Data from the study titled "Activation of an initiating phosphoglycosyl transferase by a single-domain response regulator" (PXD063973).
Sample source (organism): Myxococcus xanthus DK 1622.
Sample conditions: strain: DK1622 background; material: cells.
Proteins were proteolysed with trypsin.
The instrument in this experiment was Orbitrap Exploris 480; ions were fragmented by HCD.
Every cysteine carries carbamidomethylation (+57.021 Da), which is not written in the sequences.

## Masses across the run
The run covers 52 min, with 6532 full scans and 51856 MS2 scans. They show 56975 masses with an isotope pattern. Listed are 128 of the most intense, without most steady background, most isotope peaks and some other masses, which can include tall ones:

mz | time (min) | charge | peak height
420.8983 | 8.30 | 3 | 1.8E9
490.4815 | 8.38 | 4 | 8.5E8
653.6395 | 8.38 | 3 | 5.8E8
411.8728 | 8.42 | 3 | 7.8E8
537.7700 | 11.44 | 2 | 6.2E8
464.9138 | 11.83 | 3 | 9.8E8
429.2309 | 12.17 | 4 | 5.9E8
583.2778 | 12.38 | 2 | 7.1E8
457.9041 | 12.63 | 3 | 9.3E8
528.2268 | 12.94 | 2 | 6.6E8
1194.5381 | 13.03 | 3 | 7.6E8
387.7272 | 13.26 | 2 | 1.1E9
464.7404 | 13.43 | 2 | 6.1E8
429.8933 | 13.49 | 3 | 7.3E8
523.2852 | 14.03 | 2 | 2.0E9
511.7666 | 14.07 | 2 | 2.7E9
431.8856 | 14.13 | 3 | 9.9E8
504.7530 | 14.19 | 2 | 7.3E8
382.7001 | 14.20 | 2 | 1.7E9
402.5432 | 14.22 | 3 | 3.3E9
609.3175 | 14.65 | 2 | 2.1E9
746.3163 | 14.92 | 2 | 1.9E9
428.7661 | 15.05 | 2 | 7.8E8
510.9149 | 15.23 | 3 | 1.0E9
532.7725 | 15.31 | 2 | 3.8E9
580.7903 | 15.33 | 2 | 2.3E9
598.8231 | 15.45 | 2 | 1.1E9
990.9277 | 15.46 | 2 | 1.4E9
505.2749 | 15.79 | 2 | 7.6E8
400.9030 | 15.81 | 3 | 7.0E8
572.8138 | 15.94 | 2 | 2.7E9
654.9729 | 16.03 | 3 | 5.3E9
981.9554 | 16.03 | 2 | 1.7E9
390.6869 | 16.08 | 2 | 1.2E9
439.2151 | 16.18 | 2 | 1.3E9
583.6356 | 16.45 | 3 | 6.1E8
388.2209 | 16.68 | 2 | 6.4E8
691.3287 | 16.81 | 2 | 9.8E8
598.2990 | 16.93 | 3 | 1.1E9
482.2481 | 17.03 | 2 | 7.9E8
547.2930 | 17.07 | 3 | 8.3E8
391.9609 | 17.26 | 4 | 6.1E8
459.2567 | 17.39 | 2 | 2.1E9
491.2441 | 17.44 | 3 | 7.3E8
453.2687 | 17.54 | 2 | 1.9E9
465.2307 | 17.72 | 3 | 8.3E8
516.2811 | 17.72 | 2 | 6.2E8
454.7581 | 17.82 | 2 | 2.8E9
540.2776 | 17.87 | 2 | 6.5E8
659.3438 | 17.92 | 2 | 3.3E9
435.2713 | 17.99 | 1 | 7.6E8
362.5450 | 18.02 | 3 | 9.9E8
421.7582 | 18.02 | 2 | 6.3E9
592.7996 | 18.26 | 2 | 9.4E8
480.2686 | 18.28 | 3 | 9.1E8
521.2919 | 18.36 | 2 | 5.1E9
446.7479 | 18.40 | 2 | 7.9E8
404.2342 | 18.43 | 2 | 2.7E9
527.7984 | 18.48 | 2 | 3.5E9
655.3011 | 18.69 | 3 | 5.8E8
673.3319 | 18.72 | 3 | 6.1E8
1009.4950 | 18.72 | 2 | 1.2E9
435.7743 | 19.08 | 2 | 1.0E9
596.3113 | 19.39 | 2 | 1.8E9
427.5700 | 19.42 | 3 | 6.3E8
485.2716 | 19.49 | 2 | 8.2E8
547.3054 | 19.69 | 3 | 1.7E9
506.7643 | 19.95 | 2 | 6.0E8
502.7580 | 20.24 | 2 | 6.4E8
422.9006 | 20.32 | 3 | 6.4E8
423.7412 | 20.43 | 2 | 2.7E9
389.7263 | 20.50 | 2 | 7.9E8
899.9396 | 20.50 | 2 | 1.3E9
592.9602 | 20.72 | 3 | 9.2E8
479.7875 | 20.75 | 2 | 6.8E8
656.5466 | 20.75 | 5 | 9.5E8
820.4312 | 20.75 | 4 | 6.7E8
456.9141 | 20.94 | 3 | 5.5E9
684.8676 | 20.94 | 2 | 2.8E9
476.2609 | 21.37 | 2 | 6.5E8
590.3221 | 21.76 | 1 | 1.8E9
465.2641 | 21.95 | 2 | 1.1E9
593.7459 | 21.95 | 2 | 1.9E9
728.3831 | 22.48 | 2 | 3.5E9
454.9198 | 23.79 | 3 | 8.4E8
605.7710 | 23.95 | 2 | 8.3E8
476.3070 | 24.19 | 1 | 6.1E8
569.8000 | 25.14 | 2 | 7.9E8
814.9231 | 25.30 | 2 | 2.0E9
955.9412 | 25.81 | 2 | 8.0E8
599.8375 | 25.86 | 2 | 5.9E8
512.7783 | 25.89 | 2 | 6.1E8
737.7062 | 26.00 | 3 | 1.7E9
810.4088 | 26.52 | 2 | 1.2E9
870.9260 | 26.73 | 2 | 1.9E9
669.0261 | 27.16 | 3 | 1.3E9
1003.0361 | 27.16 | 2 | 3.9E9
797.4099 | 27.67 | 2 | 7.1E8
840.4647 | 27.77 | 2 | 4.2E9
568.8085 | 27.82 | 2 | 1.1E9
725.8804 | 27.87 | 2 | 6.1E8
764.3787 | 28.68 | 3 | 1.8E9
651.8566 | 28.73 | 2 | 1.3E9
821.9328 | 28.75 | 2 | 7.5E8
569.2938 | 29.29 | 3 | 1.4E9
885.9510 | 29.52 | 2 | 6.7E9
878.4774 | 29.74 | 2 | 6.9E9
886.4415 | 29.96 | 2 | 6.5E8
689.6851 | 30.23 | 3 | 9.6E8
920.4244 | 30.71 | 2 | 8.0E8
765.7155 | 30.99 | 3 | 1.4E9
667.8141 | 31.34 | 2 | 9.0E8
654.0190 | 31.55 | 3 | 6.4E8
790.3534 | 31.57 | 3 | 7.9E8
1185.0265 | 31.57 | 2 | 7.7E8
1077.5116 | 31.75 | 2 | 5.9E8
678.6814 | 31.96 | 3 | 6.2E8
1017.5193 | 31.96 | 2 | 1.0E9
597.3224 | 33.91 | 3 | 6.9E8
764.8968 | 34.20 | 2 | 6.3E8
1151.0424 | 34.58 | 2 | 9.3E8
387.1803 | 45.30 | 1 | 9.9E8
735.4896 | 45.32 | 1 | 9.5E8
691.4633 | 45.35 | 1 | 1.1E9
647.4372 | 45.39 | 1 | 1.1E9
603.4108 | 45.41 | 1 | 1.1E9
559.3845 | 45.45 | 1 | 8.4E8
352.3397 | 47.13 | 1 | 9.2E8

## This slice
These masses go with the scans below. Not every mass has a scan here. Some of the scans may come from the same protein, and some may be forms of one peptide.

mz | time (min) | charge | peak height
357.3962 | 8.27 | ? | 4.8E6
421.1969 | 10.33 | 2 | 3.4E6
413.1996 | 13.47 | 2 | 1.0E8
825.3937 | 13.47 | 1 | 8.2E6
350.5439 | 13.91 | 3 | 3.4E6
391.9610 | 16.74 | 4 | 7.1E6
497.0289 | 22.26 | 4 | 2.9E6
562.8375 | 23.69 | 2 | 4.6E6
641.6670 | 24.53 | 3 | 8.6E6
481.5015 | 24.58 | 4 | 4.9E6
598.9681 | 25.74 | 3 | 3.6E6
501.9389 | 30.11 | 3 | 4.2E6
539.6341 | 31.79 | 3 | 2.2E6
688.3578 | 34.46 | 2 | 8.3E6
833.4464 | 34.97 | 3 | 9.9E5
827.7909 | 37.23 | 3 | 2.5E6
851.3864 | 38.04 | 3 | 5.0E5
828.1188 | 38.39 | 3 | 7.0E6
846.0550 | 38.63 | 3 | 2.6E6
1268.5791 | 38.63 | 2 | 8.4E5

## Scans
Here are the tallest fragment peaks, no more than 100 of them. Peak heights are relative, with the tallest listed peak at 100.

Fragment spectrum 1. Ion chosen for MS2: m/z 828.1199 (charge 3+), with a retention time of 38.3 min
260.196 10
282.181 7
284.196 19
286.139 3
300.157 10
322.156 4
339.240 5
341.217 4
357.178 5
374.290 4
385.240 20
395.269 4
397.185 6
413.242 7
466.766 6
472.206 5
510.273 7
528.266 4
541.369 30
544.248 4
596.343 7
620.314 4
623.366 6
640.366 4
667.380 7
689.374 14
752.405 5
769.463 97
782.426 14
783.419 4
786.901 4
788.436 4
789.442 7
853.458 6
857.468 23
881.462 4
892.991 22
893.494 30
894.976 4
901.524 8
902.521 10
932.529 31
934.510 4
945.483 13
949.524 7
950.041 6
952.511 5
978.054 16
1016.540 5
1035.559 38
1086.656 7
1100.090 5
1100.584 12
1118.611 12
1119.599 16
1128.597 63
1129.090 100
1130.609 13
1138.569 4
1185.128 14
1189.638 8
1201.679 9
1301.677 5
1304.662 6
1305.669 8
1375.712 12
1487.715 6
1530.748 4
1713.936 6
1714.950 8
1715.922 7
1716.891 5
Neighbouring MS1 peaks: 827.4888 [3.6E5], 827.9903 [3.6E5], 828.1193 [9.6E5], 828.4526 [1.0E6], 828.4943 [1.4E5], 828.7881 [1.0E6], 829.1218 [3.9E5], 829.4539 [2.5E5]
Candidates:
* ILGEN(+0.98)GIAPLKADAWYPMPALLK - secure, 99%
From: 4-vinyl reductase 4VR domain-containing protein (MXAN_6755, Q1CXK1)
Peaks accounted for:
260.20: y_2
282.18: int. IAP
284.20: b_3
286.14: int. N(+0.98)GI
300.16: int. LGE
339.24: int. PLK
357.18: int. N(+0.98)GIA
385.24: y_7++
413.24: b_4
466.77: y_8++
510.27: int. PMPAL
528.27: b_5
541.37: y_5
596.34: int. PLKADA
752.41: y_13++
769.46: y_7
857.47: y_15++
892.99: y_16++
893.49: y_16++ M+1
932.53: y_8
949.52: y_17++
978.05: y_18++
1035.56: y_19++
1100.09: y_20++
1100.58: y_20++ M+1
1118.61: y_9
1119.60: y_21-H2O++
1128.60: y_21++
1129.09: y_21++ M+1
1185.13: y_22++
1189.64: y_10
1304.66: y_11
1305.67: y_11 M+1
1375.71: y_12
1713.94: y_15
1714.95: y_15 M+1

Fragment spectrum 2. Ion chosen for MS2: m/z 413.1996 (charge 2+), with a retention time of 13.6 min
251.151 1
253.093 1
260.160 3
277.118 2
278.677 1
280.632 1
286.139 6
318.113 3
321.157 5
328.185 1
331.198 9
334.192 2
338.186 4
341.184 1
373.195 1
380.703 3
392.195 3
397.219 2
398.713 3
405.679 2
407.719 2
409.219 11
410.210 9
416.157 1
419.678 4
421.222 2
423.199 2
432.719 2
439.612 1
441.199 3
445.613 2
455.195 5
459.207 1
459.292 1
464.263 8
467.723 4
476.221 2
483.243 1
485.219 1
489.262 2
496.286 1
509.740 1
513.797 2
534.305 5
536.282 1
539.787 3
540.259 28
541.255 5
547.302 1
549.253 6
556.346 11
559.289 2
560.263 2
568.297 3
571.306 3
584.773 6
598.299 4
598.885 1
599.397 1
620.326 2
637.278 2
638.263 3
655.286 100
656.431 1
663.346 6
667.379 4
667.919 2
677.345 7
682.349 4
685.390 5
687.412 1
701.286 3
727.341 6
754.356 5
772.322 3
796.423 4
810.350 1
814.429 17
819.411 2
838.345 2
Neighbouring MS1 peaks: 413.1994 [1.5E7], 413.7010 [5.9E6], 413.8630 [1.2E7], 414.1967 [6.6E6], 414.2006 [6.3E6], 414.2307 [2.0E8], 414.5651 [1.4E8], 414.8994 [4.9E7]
Candidates:
* AVDMAYR - secure, 99%
From: 4-vinyl reductase 4VR domain-containing protein (MXAN_6755, Q1CXK1)
Peaks accounted for:
286.14: b_3
318.11: int. DMA
321.16: y_2-NH3
338.19: y_2
392.20: y_3-NH3
409.22: y_3
540.26: y_4
637.28: y_5-H2O
638.26: y_5-NH3
655.29: y_5
754.36: y_6

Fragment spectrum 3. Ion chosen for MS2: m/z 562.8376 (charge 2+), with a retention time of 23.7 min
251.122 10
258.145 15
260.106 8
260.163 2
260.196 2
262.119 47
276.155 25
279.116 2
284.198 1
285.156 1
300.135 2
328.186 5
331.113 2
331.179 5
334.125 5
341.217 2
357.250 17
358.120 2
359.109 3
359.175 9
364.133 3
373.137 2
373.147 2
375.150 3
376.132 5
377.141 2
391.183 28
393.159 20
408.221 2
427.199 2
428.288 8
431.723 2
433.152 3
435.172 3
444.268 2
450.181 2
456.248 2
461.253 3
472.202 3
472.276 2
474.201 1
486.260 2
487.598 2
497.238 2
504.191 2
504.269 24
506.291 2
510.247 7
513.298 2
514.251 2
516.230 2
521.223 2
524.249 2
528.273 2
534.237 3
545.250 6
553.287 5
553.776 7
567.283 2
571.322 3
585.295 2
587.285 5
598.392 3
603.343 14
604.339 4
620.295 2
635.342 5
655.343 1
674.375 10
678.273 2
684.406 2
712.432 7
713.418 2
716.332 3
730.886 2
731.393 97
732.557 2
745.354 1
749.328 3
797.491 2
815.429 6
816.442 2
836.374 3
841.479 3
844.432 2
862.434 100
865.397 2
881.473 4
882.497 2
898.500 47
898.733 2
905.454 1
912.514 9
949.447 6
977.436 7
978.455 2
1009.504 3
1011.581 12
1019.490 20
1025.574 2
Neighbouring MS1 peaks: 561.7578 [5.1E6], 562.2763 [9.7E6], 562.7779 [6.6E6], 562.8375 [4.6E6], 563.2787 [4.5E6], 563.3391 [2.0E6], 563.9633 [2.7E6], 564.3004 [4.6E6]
Against scan 1, this peptide measures about 1357.68 Da lighter. Shared peaks include that scan's b_3 and y_2. Moved by the same mass, divided by the ion's charge: that scan's y_22++ to 506.29 (y_10++ here).
Candidates:
* ILGENGIAPLK - secure, 99%
From: 4-vinyl reductase 4VR domain-containing protein (MXAN_6755, Q1CXK1)
Peaks accounted for:
260.20: y_2
284.20: b_3
357.25: y_3
428.29: y_4
506.29: y_10++
567.28: b_6-NH3
598.39: y_6
712.43: y_7
841.48: y_8
881.47: y_9-NH3
898.50: y_9
1011.58: y_10
Probable second peptide in the scan: NFMGAVIDEK/2 at m/z 562.28, with b_2 262.12, y_2 276.16, y_3 391.18, b_3 393.16, b_4 450.18, y_4 504.27, y_6 674.38, y_7 731.39, y_8 862.43, b_9 977.44, y_9 1009.50

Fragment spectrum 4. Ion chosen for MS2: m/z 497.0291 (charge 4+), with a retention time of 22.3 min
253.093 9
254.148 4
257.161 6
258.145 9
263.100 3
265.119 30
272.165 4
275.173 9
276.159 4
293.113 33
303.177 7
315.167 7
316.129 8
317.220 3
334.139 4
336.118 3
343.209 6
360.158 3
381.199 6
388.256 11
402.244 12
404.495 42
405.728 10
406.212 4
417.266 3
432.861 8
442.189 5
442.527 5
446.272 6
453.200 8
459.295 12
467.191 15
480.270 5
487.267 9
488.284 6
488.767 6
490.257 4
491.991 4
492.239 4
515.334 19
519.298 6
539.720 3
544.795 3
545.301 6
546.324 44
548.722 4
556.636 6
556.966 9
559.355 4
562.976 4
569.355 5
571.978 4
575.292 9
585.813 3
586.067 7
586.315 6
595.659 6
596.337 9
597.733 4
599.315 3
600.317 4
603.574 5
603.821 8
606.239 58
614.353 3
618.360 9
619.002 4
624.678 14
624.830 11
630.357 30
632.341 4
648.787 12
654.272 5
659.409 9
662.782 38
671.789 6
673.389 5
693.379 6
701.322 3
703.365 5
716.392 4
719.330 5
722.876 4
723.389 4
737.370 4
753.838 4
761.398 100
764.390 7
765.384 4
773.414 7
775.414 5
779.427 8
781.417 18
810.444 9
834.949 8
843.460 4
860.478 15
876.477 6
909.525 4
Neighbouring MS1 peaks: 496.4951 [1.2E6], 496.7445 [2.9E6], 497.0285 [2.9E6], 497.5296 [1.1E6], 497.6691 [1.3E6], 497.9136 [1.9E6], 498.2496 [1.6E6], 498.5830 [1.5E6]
Candidates:
* ISVQLNHANVVHINELGK - probable, 90%
From: Serine/threonine protein kinase (MXAN_4700, Q1D3A7)
Peaks accounted for:
317.22: y_3
405.73: y_7++
556.97: b_15+++
595.66: y_16+++
624.68: y_17+++
673.39: y_6
722.88: y_13++
775.41: b_7-NH3
779.43: y_14++
810.44: y_7
834.95: b_15++
843.46: y_15++
909.53: y_8
Probable second peptide in the scan: HDKDGDQHYDLLSALQK/4 at m/z 496.50, with b_2 253.09, y_2 275.17, y_3 388.26, y_4 459.30, y_5 546.32, y_6 659.41

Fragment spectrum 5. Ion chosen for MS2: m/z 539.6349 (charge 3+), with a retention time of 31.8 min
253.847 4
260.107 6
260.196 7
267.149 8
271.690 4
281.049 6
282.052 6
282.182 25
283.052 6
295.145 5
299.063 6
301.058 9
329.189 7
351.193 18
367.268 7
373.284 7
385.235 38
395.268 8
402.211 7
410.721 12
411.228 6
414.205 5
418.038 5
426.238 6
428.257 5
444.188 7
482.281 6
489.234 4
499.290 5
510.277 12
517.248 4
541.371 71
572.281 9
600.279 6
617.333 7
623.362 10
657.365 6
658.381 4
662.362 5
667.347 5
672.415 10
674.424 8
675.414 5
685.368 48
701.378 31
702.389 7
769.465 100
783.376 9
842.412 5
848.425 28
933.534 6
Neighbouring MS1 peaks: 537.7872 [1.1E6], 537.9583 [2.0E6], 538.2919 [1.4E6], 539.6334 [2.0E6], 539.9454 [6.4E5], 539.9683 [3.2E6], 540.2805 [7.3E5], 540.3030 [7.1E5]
Against scan 1, this peptide measures about 865.45 Da lighter. Recurring here: scan 1's y_2, y_5, y_7 and y_7++.
Candidates:
* LKADAWYPMPALLK - secure, 99%
From: 4-vinyl reductase 4VR domain-containing protein (MXAN_6755, Q1CXK1)
Peaks accounted for:
260.20: y_2
282.18: int. PAL
373.28: y_3
385.24: y_7++
395.27: int. PALL
411.23: b_4-NH3
428.26: b_4
444.19: int. ADAW
499.29: b_5
510.28: int. PMPAL
541.37: y_5
623.36: int. PMPALL
667.35: b_6-H2O
672.42: y_6
685.37: b_6
769.47: y_7
848.43: b_7

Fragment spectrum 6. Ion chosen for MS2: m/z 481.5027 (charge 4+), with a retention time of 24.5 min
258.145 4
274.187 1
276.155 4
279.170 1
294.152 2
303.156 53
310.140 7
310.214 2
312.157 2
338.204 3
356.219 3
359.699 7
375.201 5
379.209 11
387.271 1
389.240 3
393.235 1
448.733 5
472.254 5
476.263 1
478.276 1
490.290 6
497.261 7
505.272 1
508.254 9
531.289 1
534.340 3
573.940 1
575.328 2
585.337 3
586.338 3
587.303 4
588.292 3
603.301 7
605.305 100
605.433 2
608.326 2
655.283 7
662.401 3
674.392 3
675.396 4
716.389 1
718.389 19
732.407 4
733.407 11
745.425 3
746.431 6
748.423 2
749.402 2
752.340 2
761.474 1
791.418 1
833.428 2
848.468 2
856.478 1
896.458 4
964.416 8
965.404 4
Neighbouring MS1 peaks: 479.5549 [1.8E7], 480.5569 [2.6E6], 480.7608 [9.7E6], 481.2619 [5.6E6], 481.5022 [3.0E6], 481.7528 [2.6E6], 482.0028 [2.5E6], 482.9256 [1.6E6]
Candidates:
* KIPDSAHFPPDIDTLEK - secure, 99%
From: 4-vinyl reductase 4VR domain-containing protein (MXAN_6755, Q1CXK1)
Peaks accounted for:
258.15: y_2-H2O
276.16: y_2
294.15: y_5-H2O++
303.16: y_5++
310.14: int. PPD
359.70: y_6++
375.20: b_7++
389.24: y_3
448.73: b_8++
490.29: y_4
497.26: b_9++
505.27: y_9-H2O++
587.30: y_5-H2O
588.29: y_5-NH3
603.30: b_11++
605.31: y_5
655.28: int. PDSAHF
718.39: y_6
749.40: b_7
833.43: y_7
896.46: b_8

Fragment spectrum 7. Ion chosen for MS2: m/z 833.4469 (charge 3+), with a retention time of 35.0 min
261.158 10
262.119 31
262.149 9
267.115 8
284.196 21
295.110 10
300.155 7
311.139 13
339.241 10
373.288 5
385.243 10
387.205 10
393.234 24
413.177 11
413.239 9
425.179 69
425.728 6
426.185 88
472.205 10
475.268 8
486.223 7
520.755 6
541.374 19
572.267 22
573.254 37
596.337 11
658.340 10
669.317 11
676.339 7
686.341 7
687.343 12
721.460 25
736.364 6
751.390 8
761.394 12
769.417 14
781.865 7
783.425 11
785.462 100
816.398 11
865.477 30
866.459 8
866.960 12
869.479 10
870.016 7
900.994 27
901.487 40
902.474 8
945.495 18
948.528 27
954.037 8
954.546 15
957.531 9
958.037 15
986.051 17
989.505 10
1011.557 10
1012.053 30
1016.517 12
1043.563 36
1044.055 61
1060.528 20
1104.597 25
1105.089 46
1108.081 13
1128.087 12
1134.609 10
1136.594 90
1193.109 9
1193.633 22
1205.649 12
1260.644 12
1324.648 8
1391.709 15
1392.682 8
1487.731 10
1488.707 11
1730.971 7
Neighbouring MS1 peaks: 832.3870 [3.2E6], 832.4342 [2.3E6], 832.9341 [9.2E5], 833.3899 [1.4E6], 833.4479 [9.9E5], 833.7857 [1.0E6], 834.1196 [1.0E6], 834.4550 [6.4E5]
Against scan 1, the neutral mass is about 15.98 Da heavier. The peaks in common include scan 1's b_3, b_4 and y_5. Moved by the same mass, divided by the ion's charge: scan 1's y_7 to 785.46, y_7++ to 393.23, y_8 to 948.53, y_9 to 1134.61, y_12 to 1391.71.
Candidates:
* ILGEN(+0.98)GIAPLKADAWYPM(+15.99)PALLK - secure, 98%
From: 4-vinyl reductase 4VR domain-containing protein (MXAN_6755, Q1CXK1)
Peaks accounted for:
284.20: b_3
300.16: int. LGE
339.24: int. PLK
373.29: y_3
393.23: y_7++
413.24: b_4
541.37: y_5
687.34: y_12-H2O++
721.46: y_7-CH4SO
769.42: b_8
785.46: y_7
865.48: y_15++
866.46: b_9
900.99: y_16++
948.53: y_8
957.53: y_17++
958.04: y_17++ M+1
986.05: y_18++
1011.56: y_19-CH4SO++
1043.56: y_19++
1104.60: y_21-CH4SO++
1105.09: y_21-CH4SO++ M+1
1108.08: y_20++
1128.09: y_21-NH3++
1134.61: y_9
1136.59: y_21++
1205.65: y_10
1391.71: y_12

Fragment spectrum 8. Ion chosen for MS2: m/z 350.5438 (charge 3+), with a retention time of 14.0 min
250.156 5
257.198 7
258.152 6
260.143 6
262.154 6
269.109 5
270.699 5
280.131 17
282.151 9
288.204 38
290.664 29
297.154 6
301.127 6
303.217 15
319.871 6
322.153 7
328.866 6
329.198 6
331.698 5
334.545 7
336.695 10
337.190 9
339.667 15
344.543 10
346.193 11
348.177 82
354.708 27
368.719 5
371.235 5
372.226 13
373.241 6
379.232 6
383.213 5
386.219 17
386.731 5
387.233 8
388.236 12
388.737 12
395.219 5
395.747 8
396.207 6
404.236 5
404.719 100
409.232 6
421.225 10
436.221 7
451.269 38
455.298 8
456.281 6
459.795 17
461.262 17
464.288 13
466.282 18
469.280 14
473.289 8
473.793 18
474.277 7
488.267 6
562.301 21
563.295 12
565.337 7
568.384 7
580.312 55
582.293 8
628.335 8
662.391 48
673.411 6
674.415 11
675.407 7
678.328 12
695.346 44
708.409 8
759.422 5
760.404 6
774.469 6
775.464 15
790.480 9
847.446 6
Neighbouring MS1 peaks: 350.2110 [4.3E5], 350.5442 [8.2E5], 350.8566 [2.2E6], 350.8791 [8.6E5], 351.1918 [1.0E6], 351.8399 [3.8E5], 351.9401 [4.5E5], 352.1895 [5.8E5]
Candidates:
* MKKPTLFGK - probable, 90%
From: Serine/threonine protein kinase (MXAN_4700, Q1D3A7)
Peaks accounted for:
260.14: b_2
331.70: y_6++
344.54: prec-H2O+++
387.23: y_7-NH3++
388.24: b_3
395.75: y_7++
459.80: y_8++
464.29: y_4
565.34: y_5
662.39: y_6
790.48: y_7

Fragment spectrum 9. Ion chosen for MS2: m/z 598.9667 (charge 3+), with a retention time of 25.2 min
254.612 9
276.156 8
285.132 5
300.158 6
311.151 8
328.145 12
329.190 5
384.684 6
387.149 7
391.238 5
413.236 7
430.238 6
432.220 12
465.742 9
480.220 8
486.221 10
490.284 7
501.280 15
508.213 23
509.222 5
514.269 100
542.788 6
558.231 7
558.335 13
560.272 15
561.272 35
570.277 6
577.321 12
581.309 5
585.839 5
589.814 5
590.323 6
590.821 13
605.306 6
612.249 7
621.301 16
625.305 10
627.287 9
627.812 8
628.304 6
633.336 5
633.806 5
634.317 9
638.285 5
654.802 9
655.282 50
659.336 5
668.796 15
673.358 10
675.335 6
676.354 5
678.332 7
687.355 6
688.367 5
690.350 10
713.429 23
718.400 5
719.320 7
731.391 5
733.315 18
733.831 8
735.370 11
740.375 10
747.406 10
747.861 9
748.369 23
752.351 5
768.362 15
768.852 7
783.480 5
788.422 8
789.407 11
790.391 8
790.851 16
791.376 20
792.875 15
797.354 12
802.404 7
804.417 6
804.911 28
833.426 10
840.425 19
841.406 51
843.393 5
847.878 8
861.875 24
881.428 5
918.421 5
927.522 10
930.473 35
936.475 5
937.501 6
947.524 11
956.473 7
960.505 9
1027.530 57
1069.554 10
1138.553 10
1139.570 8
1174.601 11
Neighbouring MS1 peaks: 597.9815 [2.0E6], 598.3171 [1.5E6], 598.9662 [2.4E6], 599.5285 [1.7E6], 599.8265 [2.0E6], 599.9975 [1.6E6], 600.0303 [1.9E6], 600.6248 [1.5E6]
Compared with scan 6, the neutral mass is about 128.10 Da lighter. Recurring here: that scan's y_2, y_4, y_5, y_6 and y_7. Shifted by that mass, divided by the ion's charge: scan 6's b_7 to 621.30 (b_6 here), b_7++ to 311.15 (b_6++ here), b_8 to 768.36 (b_7 here), b_8++ to 384.68 (b_7++ here).
Candidates:
* IPDSAHFPPDIDTLEK - secure, 99%
From: 4-vinyl reductase 4VR domain-containing protein (MXAN_6755, Q1CXK1)
Peaks accounted for:
276.16: y_2
311.15: b_6++
384.68: b_7++
465.74: y_8++
490.28: y_4
508.21: int. PDSAH
514.27: y_9++
561.27: y_15+++
605.31: y_5
621.30: b_6
655.28: int. PDSAHF
718.40: y_6
735.37: y_13++
740.38: a_7
768.36: b_7
792.88: y_14++
833.43: y_7
841.41: y_15++
930.47: y_8
1027.53: y_9
1174.60: y_10

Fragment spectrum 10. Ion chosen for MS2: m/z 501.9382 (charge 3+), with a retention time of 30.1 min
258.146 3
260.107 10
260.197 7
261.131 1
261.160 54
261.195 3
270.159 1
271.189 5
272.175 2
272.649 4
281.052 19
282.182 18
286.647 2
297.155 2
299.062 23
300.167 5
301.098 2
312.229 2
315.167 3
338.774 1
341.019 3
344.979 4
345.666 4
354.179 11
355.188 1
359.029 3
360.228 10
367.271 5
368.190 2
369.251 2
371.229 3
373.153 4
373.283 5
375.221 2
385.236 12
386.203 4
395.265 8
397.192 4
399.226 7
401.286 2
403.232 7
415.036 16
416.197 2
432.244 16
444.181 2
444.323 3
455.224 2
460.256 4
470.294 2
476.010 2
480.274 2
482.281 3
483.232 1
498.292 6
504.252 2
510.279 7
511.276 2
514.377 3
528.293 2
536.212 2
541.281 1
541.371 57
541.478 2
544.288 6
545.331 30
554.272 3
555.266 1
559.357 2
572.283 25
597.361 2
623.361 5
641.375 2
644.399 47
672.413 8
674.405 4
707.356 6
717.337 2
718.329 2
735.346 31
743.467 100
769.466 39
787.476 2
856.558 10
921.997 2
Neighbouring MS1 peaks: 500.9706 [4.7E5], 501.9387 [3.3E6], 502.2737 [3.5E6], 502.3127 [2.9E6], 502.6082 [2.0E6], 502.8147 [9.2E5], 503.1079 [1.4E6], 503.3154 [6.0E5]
Against scan 5, the neutral mass is about 113.09 Da lighter. Recurring here: that scan's y_2, y_3, y_5, y_6, y_7 and y_7++. Moved by the same mass: that scan's b_4 to 315.17 (b_3 here), b_5 to 386.20 (b_4 here), b_6 to 572.28 (b_5 here), b_7 to 735.35 (b_6 here).
Candidates:
* KADAWYPMPALLK - secure, 99%
From: 4-vinyl reductase 4VR domain-containing protein (MXAN_6755, Q1CXK1)
Peaks accounted for:
260.20: y_2
271.19: y_5++
282.18: int. PAL
286.65: b_5++
297.16: b_3-H2O
315.17: b_3
368.19: b_4-H2O
373.15: int. DAW
373.28: y_3
385.24: y_7++
386.20: b_4
395.27: int. PALL
397.19: int. PMPA
444.32: y_4
510.28: int. PMPAL
536.21: int. DAWY
541.37: y_5
544.29: a_5
554.27: b_5-H2O
572.28: b_5
623.36: int. PMPALL
672.41: y_6
707.36: a_6
717.34: b_6-H2O
735.35: b_6
769.47: y_7

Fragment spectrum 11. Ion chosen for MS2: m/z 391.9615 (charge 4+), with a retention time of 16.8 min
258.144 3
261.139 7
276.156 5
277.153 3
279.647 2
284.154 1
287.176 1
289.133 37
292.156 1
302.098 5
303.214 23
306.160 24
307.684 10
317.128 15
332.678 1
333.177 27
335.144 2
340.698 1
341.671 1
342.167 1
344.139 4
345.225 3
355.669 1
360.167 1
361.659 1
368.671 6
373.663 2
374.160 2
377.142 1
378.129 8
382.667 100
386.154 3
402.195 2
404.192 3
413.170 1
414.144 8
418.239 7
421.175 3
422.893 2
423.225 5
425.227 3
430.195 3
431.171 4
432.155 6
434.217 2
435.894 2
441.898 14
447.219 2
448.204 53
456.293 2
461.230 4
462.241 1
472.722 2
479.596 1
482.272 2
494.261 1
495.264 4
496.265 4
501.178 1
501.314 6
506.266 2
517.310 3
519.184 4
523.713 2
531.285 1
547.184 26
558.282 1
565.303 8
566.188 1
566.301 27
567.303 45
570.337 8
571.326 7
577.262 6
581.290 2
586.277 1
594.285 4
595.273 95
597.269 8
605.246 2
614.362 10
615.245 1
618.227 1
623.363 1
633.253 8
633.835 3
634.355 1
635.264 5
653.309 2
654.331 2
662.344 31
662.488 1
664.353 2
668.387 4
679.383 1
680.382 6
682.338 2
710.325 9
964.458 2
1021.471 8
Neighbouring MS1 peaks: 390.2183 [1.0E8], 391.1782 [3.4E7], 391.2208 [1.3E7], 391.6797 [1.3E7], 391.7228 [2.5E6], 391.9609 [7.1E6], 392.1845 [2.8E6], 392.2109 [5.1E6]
Candidates:
* GAIGGYRFEPVDKR - probable, 90%
From: 4-vinyl reductase 4VR domain-containing protein (MXAN_6755, Q1CXK1)
Peaks accounted for:
303.21: y_2
307.68: y_5++
418.24: y_3
422.89: y_10+++
441.90: y_11+++
479.60: y_12+++
517.31: y_4
614.36: y_5
633.84: y_10++
662.34: y_11++

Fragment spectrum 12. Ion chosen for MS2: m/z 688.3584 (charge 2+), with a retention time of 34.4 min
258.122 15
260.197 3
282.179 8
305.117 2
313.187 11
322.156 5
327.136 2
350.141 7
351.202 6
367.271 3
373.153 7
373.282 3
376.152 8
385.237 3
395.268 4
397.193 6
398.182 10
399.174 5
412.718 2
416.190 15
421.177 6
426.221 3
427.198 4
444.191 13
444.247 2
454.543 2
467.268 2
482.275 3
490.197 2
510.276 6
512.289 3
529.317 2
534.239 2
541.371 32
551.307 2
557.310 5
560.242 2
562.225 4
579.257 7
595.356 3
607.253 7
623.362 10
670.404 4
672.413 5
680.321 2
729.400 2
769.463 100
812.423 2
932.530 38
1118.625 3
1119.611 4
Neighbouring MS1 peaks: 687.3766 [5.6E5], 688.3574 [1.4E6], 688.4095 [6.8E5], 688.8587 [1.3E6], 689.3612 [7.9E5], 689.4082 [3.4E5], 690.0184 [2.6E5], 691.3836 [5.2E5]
Relative to scan 10, this peptide measures about 128.09 Da lighter. Shared peaks include that scan's y_2, y_3, y_5, y_6, y_7 and y_7++. Moved by the same mass: scan 10's b_5 to 444.19 (b_4 here), b_6 to 607.25 (b_5 here).
Candidates:
* ADAWYPMPALLK - secure, 99%
From: 4-vinyl reductase 4VR domain-containing protein (MXAN_6755, Q1CXK1)
Peaks accounted for:
260.20: y_2
282.18: int. PAL
373.15: int. DAW
373.28: y_3
385.24: y_7++
395.27: int. PALL
397.19: int. PMPA
444.19: b_4
510.28: int. PMPAL
541.37: y_5
579.26: a_5
607.25: b_5
623.36: int. PMPALL
672.41: y_6
769.46: y_7
932.53: y_8

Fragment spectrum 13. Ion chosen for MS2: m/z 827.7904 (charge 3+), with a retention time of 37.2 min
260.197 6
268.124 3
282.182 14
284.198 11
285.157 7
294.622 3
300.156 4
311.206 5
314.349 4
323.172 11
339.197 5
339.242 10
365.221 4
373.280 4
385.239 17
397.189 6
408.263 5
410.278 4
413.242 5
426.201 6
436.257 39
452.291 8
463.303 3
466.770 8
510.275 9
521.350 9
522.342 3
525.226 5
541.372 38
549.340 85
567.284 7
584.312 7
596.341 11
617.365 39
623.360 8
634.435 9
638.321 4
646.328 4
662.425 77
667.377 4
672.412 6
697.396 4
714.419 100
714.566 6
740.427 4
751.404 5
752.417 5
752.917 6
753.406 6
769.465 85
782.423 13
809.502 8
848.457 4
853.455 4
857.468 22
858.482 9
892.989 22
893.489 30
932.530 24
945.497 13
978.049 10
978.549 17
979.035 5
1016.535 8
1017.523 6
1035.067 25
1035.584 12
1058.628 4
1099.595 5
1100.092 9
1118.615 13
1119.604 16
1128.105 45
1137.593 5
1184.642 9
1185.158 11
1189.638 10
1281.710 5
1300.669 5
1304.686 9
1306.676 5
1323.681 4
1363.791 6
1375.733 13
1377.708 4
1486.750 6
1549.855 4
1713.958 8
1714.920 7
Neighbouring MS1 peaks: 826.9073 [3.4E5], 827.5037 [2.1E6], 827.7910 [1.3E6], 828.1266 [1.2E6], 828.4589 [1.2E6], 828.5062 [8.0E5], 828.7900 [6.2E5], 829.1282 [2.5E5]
Against scan 1, the neutral mass is about 0.99 Da lighter. Shared peaks include that scan's y_10, y_11, y_12, y_13++, y_15, y_15++, y_16++ and y_18++. Moved by the same mass, divided by the ion's charge: that scan's y_19++ to 1035.07, y_20++ to 1099.60, y_21++ to 1128.11, y_22++ to 1184.64.
Candidates:
* ILGENGIAPLKADAWYPMPALLK - secure, 99%
From: 4-vinyl reductase 4VR domain-containing protein (MXAN_6755, Q1CXK1)
Peaks accounted for:
260.20: y_2
282.18: int. IAP
284.20: b_3
285.16: int. NGI
300.16: int. LGE
339.24: int. PLK
373.28: y_3
385.24: y_7++
397.19: int. PMPA
410.28: int. APLK
413.24: b_4
466.77: y_8++
510.28: int. PMPAL
541.37: y_5
567.28: b_6-NH3
584.31: b_6
596.34: int. PLKADA
623.36: int. PMPALL
672.41: y_6
697.40: b_7
751.40: b_8-NH3
752.42: y_13++
752.92: y_13++ M+1
769.47: y_7
848.46: b_9-NH3
857.47: y_15++
892.99: y_16++
893.49: y_16++ M+1
932.53: y_8
978.05: y_18++
978.55: b_10
1035.07: y_19++
1099.60: y_20++
1100.09: y_20++ M+1
1118.62: y_9
1119.60: y_21-NH3++
1128.11: y_21++
1184.64: y_22++
1189.64: y_10
1304.69: y_11
1375.73: y_12
1486.75: y_13-NH3
1549.86: b_15
1713.96: y_15

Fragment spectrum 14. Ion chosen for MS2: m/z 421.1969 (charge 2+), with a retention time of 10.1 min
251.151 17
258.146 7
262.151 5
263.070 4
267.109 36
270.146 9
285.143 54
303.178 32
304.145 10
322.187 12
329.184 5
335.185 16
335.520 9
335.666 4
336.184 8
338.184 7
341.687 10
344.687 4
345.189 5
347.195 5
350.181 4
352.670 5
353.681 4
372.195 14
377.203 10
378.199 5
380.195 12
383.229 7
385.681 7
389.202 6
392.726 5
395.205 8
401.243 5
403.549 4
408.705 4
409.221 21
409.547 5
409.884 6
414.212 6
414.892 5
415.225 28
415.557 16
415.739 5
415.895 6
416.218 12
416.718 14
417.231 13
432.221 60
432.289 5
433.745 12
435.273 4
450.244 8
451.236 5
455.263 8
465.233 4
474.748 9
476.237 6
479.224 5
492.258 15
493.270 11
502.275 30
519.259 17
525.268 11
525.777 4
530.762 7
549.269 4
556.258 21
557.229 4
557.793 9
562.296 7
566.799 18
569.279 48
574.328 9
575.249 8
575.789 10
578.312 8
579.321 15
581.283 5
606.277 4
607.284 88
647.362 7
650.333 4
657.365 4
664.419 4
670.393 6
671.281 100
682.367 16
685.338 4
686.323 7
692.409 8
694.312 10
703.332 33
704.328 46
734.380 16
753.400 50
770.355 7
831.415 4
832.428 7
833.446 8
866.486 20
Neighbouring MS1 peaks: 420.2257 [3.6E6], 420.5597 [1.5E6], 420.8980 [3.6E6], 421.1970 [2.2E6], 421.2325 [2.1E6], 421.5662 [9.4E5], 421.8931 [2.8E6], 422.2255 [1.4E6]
Relative to scan 2, this peptide measures about 15.99 Da heavier. The peaks in common include that scan's y_2 and y_3. Shifted by that mass: scan 2's y_4 to 556.26, y_5 to 671.28, y_6 to 770.36.
Candidates:
* AVDM(+15.99)AYR - probable, 90%
From: 4-vinyl reductase 4VR domain-containing protein (MXAN_6755, Q1CXK1)
Peaks accounted for:
258.15: a_3
338.18: y_2
353.68: y_6-CH4SO++
385.68: y_6++
389.20: prec-CH4SO++
409.22: y_3
492.26: y_4-CH4SO
556.26: y_4
607.28: y_5-CH4SO
671.28: y_5
770.36: y_6
Probable second peptide in the scan: KEHIAIHEAGR/3 at m/z 420.90, with y_3 303.18, b_3 395.21, y_4 432.22, y_5 569.28, y_6 682.37, b_6 692.41, y_7 753.40, y_8 866.49

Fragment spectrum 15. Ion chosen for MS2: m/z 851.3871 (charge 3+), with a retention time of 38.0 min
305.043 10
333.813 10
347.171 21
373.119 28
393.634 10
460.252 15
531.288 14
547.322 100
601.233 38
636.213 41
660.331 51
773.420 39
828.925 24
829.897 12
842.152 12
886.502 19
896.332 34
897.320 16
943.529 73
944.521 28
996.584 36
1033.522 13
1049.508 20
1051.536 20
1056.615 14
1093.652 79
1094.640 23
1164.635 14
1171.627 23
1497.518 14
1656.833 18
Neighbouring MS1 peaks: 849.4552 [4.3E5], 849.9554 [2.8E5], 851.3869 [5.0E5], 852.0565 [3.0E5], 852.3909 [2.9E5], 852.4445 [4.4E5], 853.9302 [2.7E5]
Candidates:
* M(+15.99)VCDNPYPCDLDLGLIEAIGDR - secure, 99%
From: 4-vinyl reductase 4VR domain-containing protein (MXAN_6755, Q1CXK1)
Peaks accounted for:
347.17: y_3
373.12: int. PCD
460.25: y_4
531.29: y_5
601.23: int. PCDLD
636.21: b_5
660.33: y_6
773.42: y_7
828.93: y_15++
886.50: y_8
896.33: b_7
943.53: y_9
1056.62: y_10
1171.63: y_11
1656.83: y_15

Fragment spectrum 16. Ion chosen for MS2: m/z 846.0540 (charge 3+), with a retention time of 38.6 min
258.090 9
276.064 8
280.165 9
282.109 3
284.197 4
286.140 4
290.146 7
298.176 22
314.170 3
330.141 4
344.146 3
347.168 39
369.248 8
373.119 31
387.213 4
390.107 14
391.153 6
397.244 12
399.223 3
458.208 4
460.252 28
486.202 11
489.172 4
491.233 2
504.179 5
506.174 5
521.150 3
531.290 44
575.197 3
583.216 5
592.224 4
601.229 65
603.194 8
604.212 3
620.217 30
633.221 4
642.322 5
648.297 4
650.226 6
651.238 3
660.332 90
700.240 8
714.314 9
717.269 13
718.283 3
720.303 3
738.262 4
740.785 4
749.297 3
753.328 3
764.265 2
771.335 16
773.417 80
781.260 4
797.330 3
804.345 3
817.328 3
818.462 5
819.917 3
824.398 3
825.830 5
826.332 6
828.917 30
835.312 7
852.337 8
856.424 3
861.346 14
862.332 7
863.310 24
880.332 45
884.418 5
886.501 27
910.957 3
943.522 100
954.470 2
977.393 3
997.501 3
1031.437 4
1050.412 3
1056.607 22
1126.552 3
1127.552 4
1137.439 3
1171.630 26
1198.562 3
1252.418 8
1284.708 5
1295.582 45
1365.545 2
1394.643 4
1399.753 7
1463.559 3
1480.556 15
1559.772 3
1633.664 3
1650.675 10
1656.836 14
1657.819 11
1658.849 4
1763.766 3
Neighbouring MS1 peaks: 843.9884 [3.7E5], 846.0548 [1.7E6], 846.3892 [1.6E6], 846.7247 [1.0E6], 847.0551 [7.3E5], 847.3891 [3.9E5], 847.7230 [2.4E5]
Relative to scan 15, the neutral mass is about 16.00 Da lighter. Recurring here: scan 15's y_6, y_7, y_8, y_9, y_10, y_11, y_15 and y_15++. Moved by the same mass: scan 15's b_5 to 620.22, b_7 to 880.33.
Candidates:
* MVCDNPYPCDLDLGLIEAIGDR - secure, 99%
From: 4-vinyl reductase 4VR domain-containing protein (MXAN_6755, Q1CXK1)
Peaks accounted for:
258.09: int. PC
276.06: int. CD
284.20: int. LGL
286.14: int. DLG
290.15: y_2
314.17: int. IEA
330.14: y_3-NH3
344.15: int. DLD
347.17: y_3
373.12: int. PCD
387.21: y_7++
390.11: int. CDN
399.22: int. LDLG
460.25: y_4
486.20: int. PCDL
504.18: int. CDLD
506.17: b_4
531.29: y_5
592.22: a_5
601.23: int. PCDLD
603.19: b_5-NH3
620.22: b_5
642.32: y_6-H2O
660.33: y_6
700.24: b_6-NH3
714.31: int. PCDLDL
717.27: b_6
773.42: y_7
819.92: y_15-H2O++
828.92: y_15++
852.34: a_7
862.33: b_7-H2O
863.31: b_7-NH3
880.33: b_7
886.50: y_8
943.52: y_9
977.39: b_8
1056.61: y_10
1171.63: y_11
1284.71: y_12
1365.55: b_11
1399.75: y_13
1480.56: b_12
1559.77: y_14
1650.68: b_14
1656.84: y_15
1763.77: b_15

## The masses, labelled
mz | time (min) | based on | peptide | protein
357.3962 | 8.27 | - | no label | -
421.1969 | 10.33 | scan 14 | AVDM(+15.99)AYR | 4-vinyl reductase 4VR domain-containing protein (Q1CXK1)
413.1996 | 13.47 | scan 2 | AVDMAYR | 4-vinyl reductase 4VR domain-containing protein (Q1CXK1)
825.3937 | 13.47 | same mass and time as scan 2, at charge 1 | AVDMAYR | 4-vinyl reductase 4VR domain-containing protein (Q1CXK1)
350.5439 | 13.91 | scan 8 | MKKPTLFGK | Serine/threonine protein kinase (Q1D3A7)
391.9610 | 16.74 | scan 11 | GAIGGYRFEPVDKR | 4-vinyl reductase 4VR domain-containing protein (Q1CXK1)
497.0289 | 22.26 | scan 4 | ISVQLNHANVVHINELGK | Serine/threonine protein kinase (Q1D3A7)
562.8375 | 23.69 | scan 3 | ILGENGIAPLK | 4-vinyl reductase 4VR domain-containing protein (Q1CXK1)
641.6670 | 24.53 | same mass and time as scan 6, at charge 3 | KIPDSAHFPPDIDTLEK | 4-vinyl reductase 4VR domain-containing protein (Q1CXK1)
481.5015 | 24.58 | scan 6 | KIPDSAHFPPDIDTLEK | 4-vinyl reductase 4VR domain-containing protein (Q1CXK1)
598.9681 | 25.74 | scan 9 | IPDSAHFPPDIDTLEK | 4-vinyl reductase 4VR domain-containing protein (Q1CXK1)
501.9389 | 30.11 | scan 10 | KADAWYPMPALLK | 4-vinyl reductase 4VR domain-containing protein (Q1CXK1)
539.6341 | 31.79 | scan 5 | LKADAWYPMPALLK | 4-vinyl reductase 4VR domain-containing protein (Q1CXK1)
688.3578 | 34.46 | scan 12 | ADAWYPMPALLK | 4-vinyl reductase 4VR domain-containing protein (Q1CXK1)
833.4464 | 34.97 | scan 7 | ILGEN(+0.98)GIAPLKADAWYPM(+15.99)PALLK | 4-vinyl reductase 4VR domain-containing protein (Q1CXK1)
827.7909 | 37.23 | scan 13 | ILGENGIAPLKADAWYPMPALLK | 4-vinyl reductase 4VR domain-containing protein (Q1CXK1)
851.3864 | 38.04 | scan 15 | M(+15.99)VCDNPYPCDLDLGLIEAIGDR | 4-vinyl reductase 4VR domain-containing protein (Q1CXK1)
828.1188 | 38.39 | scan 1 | ILGEN(+0.98)GIAPLKADAWYPMPALLK | 4-vinyl reductase 4VR domain-containing protein (Q1CXK1)
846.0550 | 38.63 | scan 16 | MVCDNPYPCDLDLGLIEAIGDR | 4-vinyl reductase 4VR domain-containing protein (Q1CXK1)
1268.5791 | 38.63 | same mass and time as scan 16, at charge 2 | MVCDNPYPCDLDLGLIEAIGDR | 4-vinyl reductase 4VR domain-containing protein (Q1CXK1)

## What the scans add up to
- Scans 1, 2, 3, 5, 6, 7, 9, 10, 11, 12, 13, 14, 15 and 16: 10 peptides of 4-vinyl reductase 4VR domain-containing protein (MXAN_6755, Q1CXK1). These scans cover residues 46-68, 88-104, 108-114, 121-134 and 138-159 of its 191 residues.
- Scans 4 and 8: 2 peptides of Serine/threonine protein kinase (MXAN_4700, Q1D3A7). These scans cover residues 1-9 and 64-81 of its 941 residues.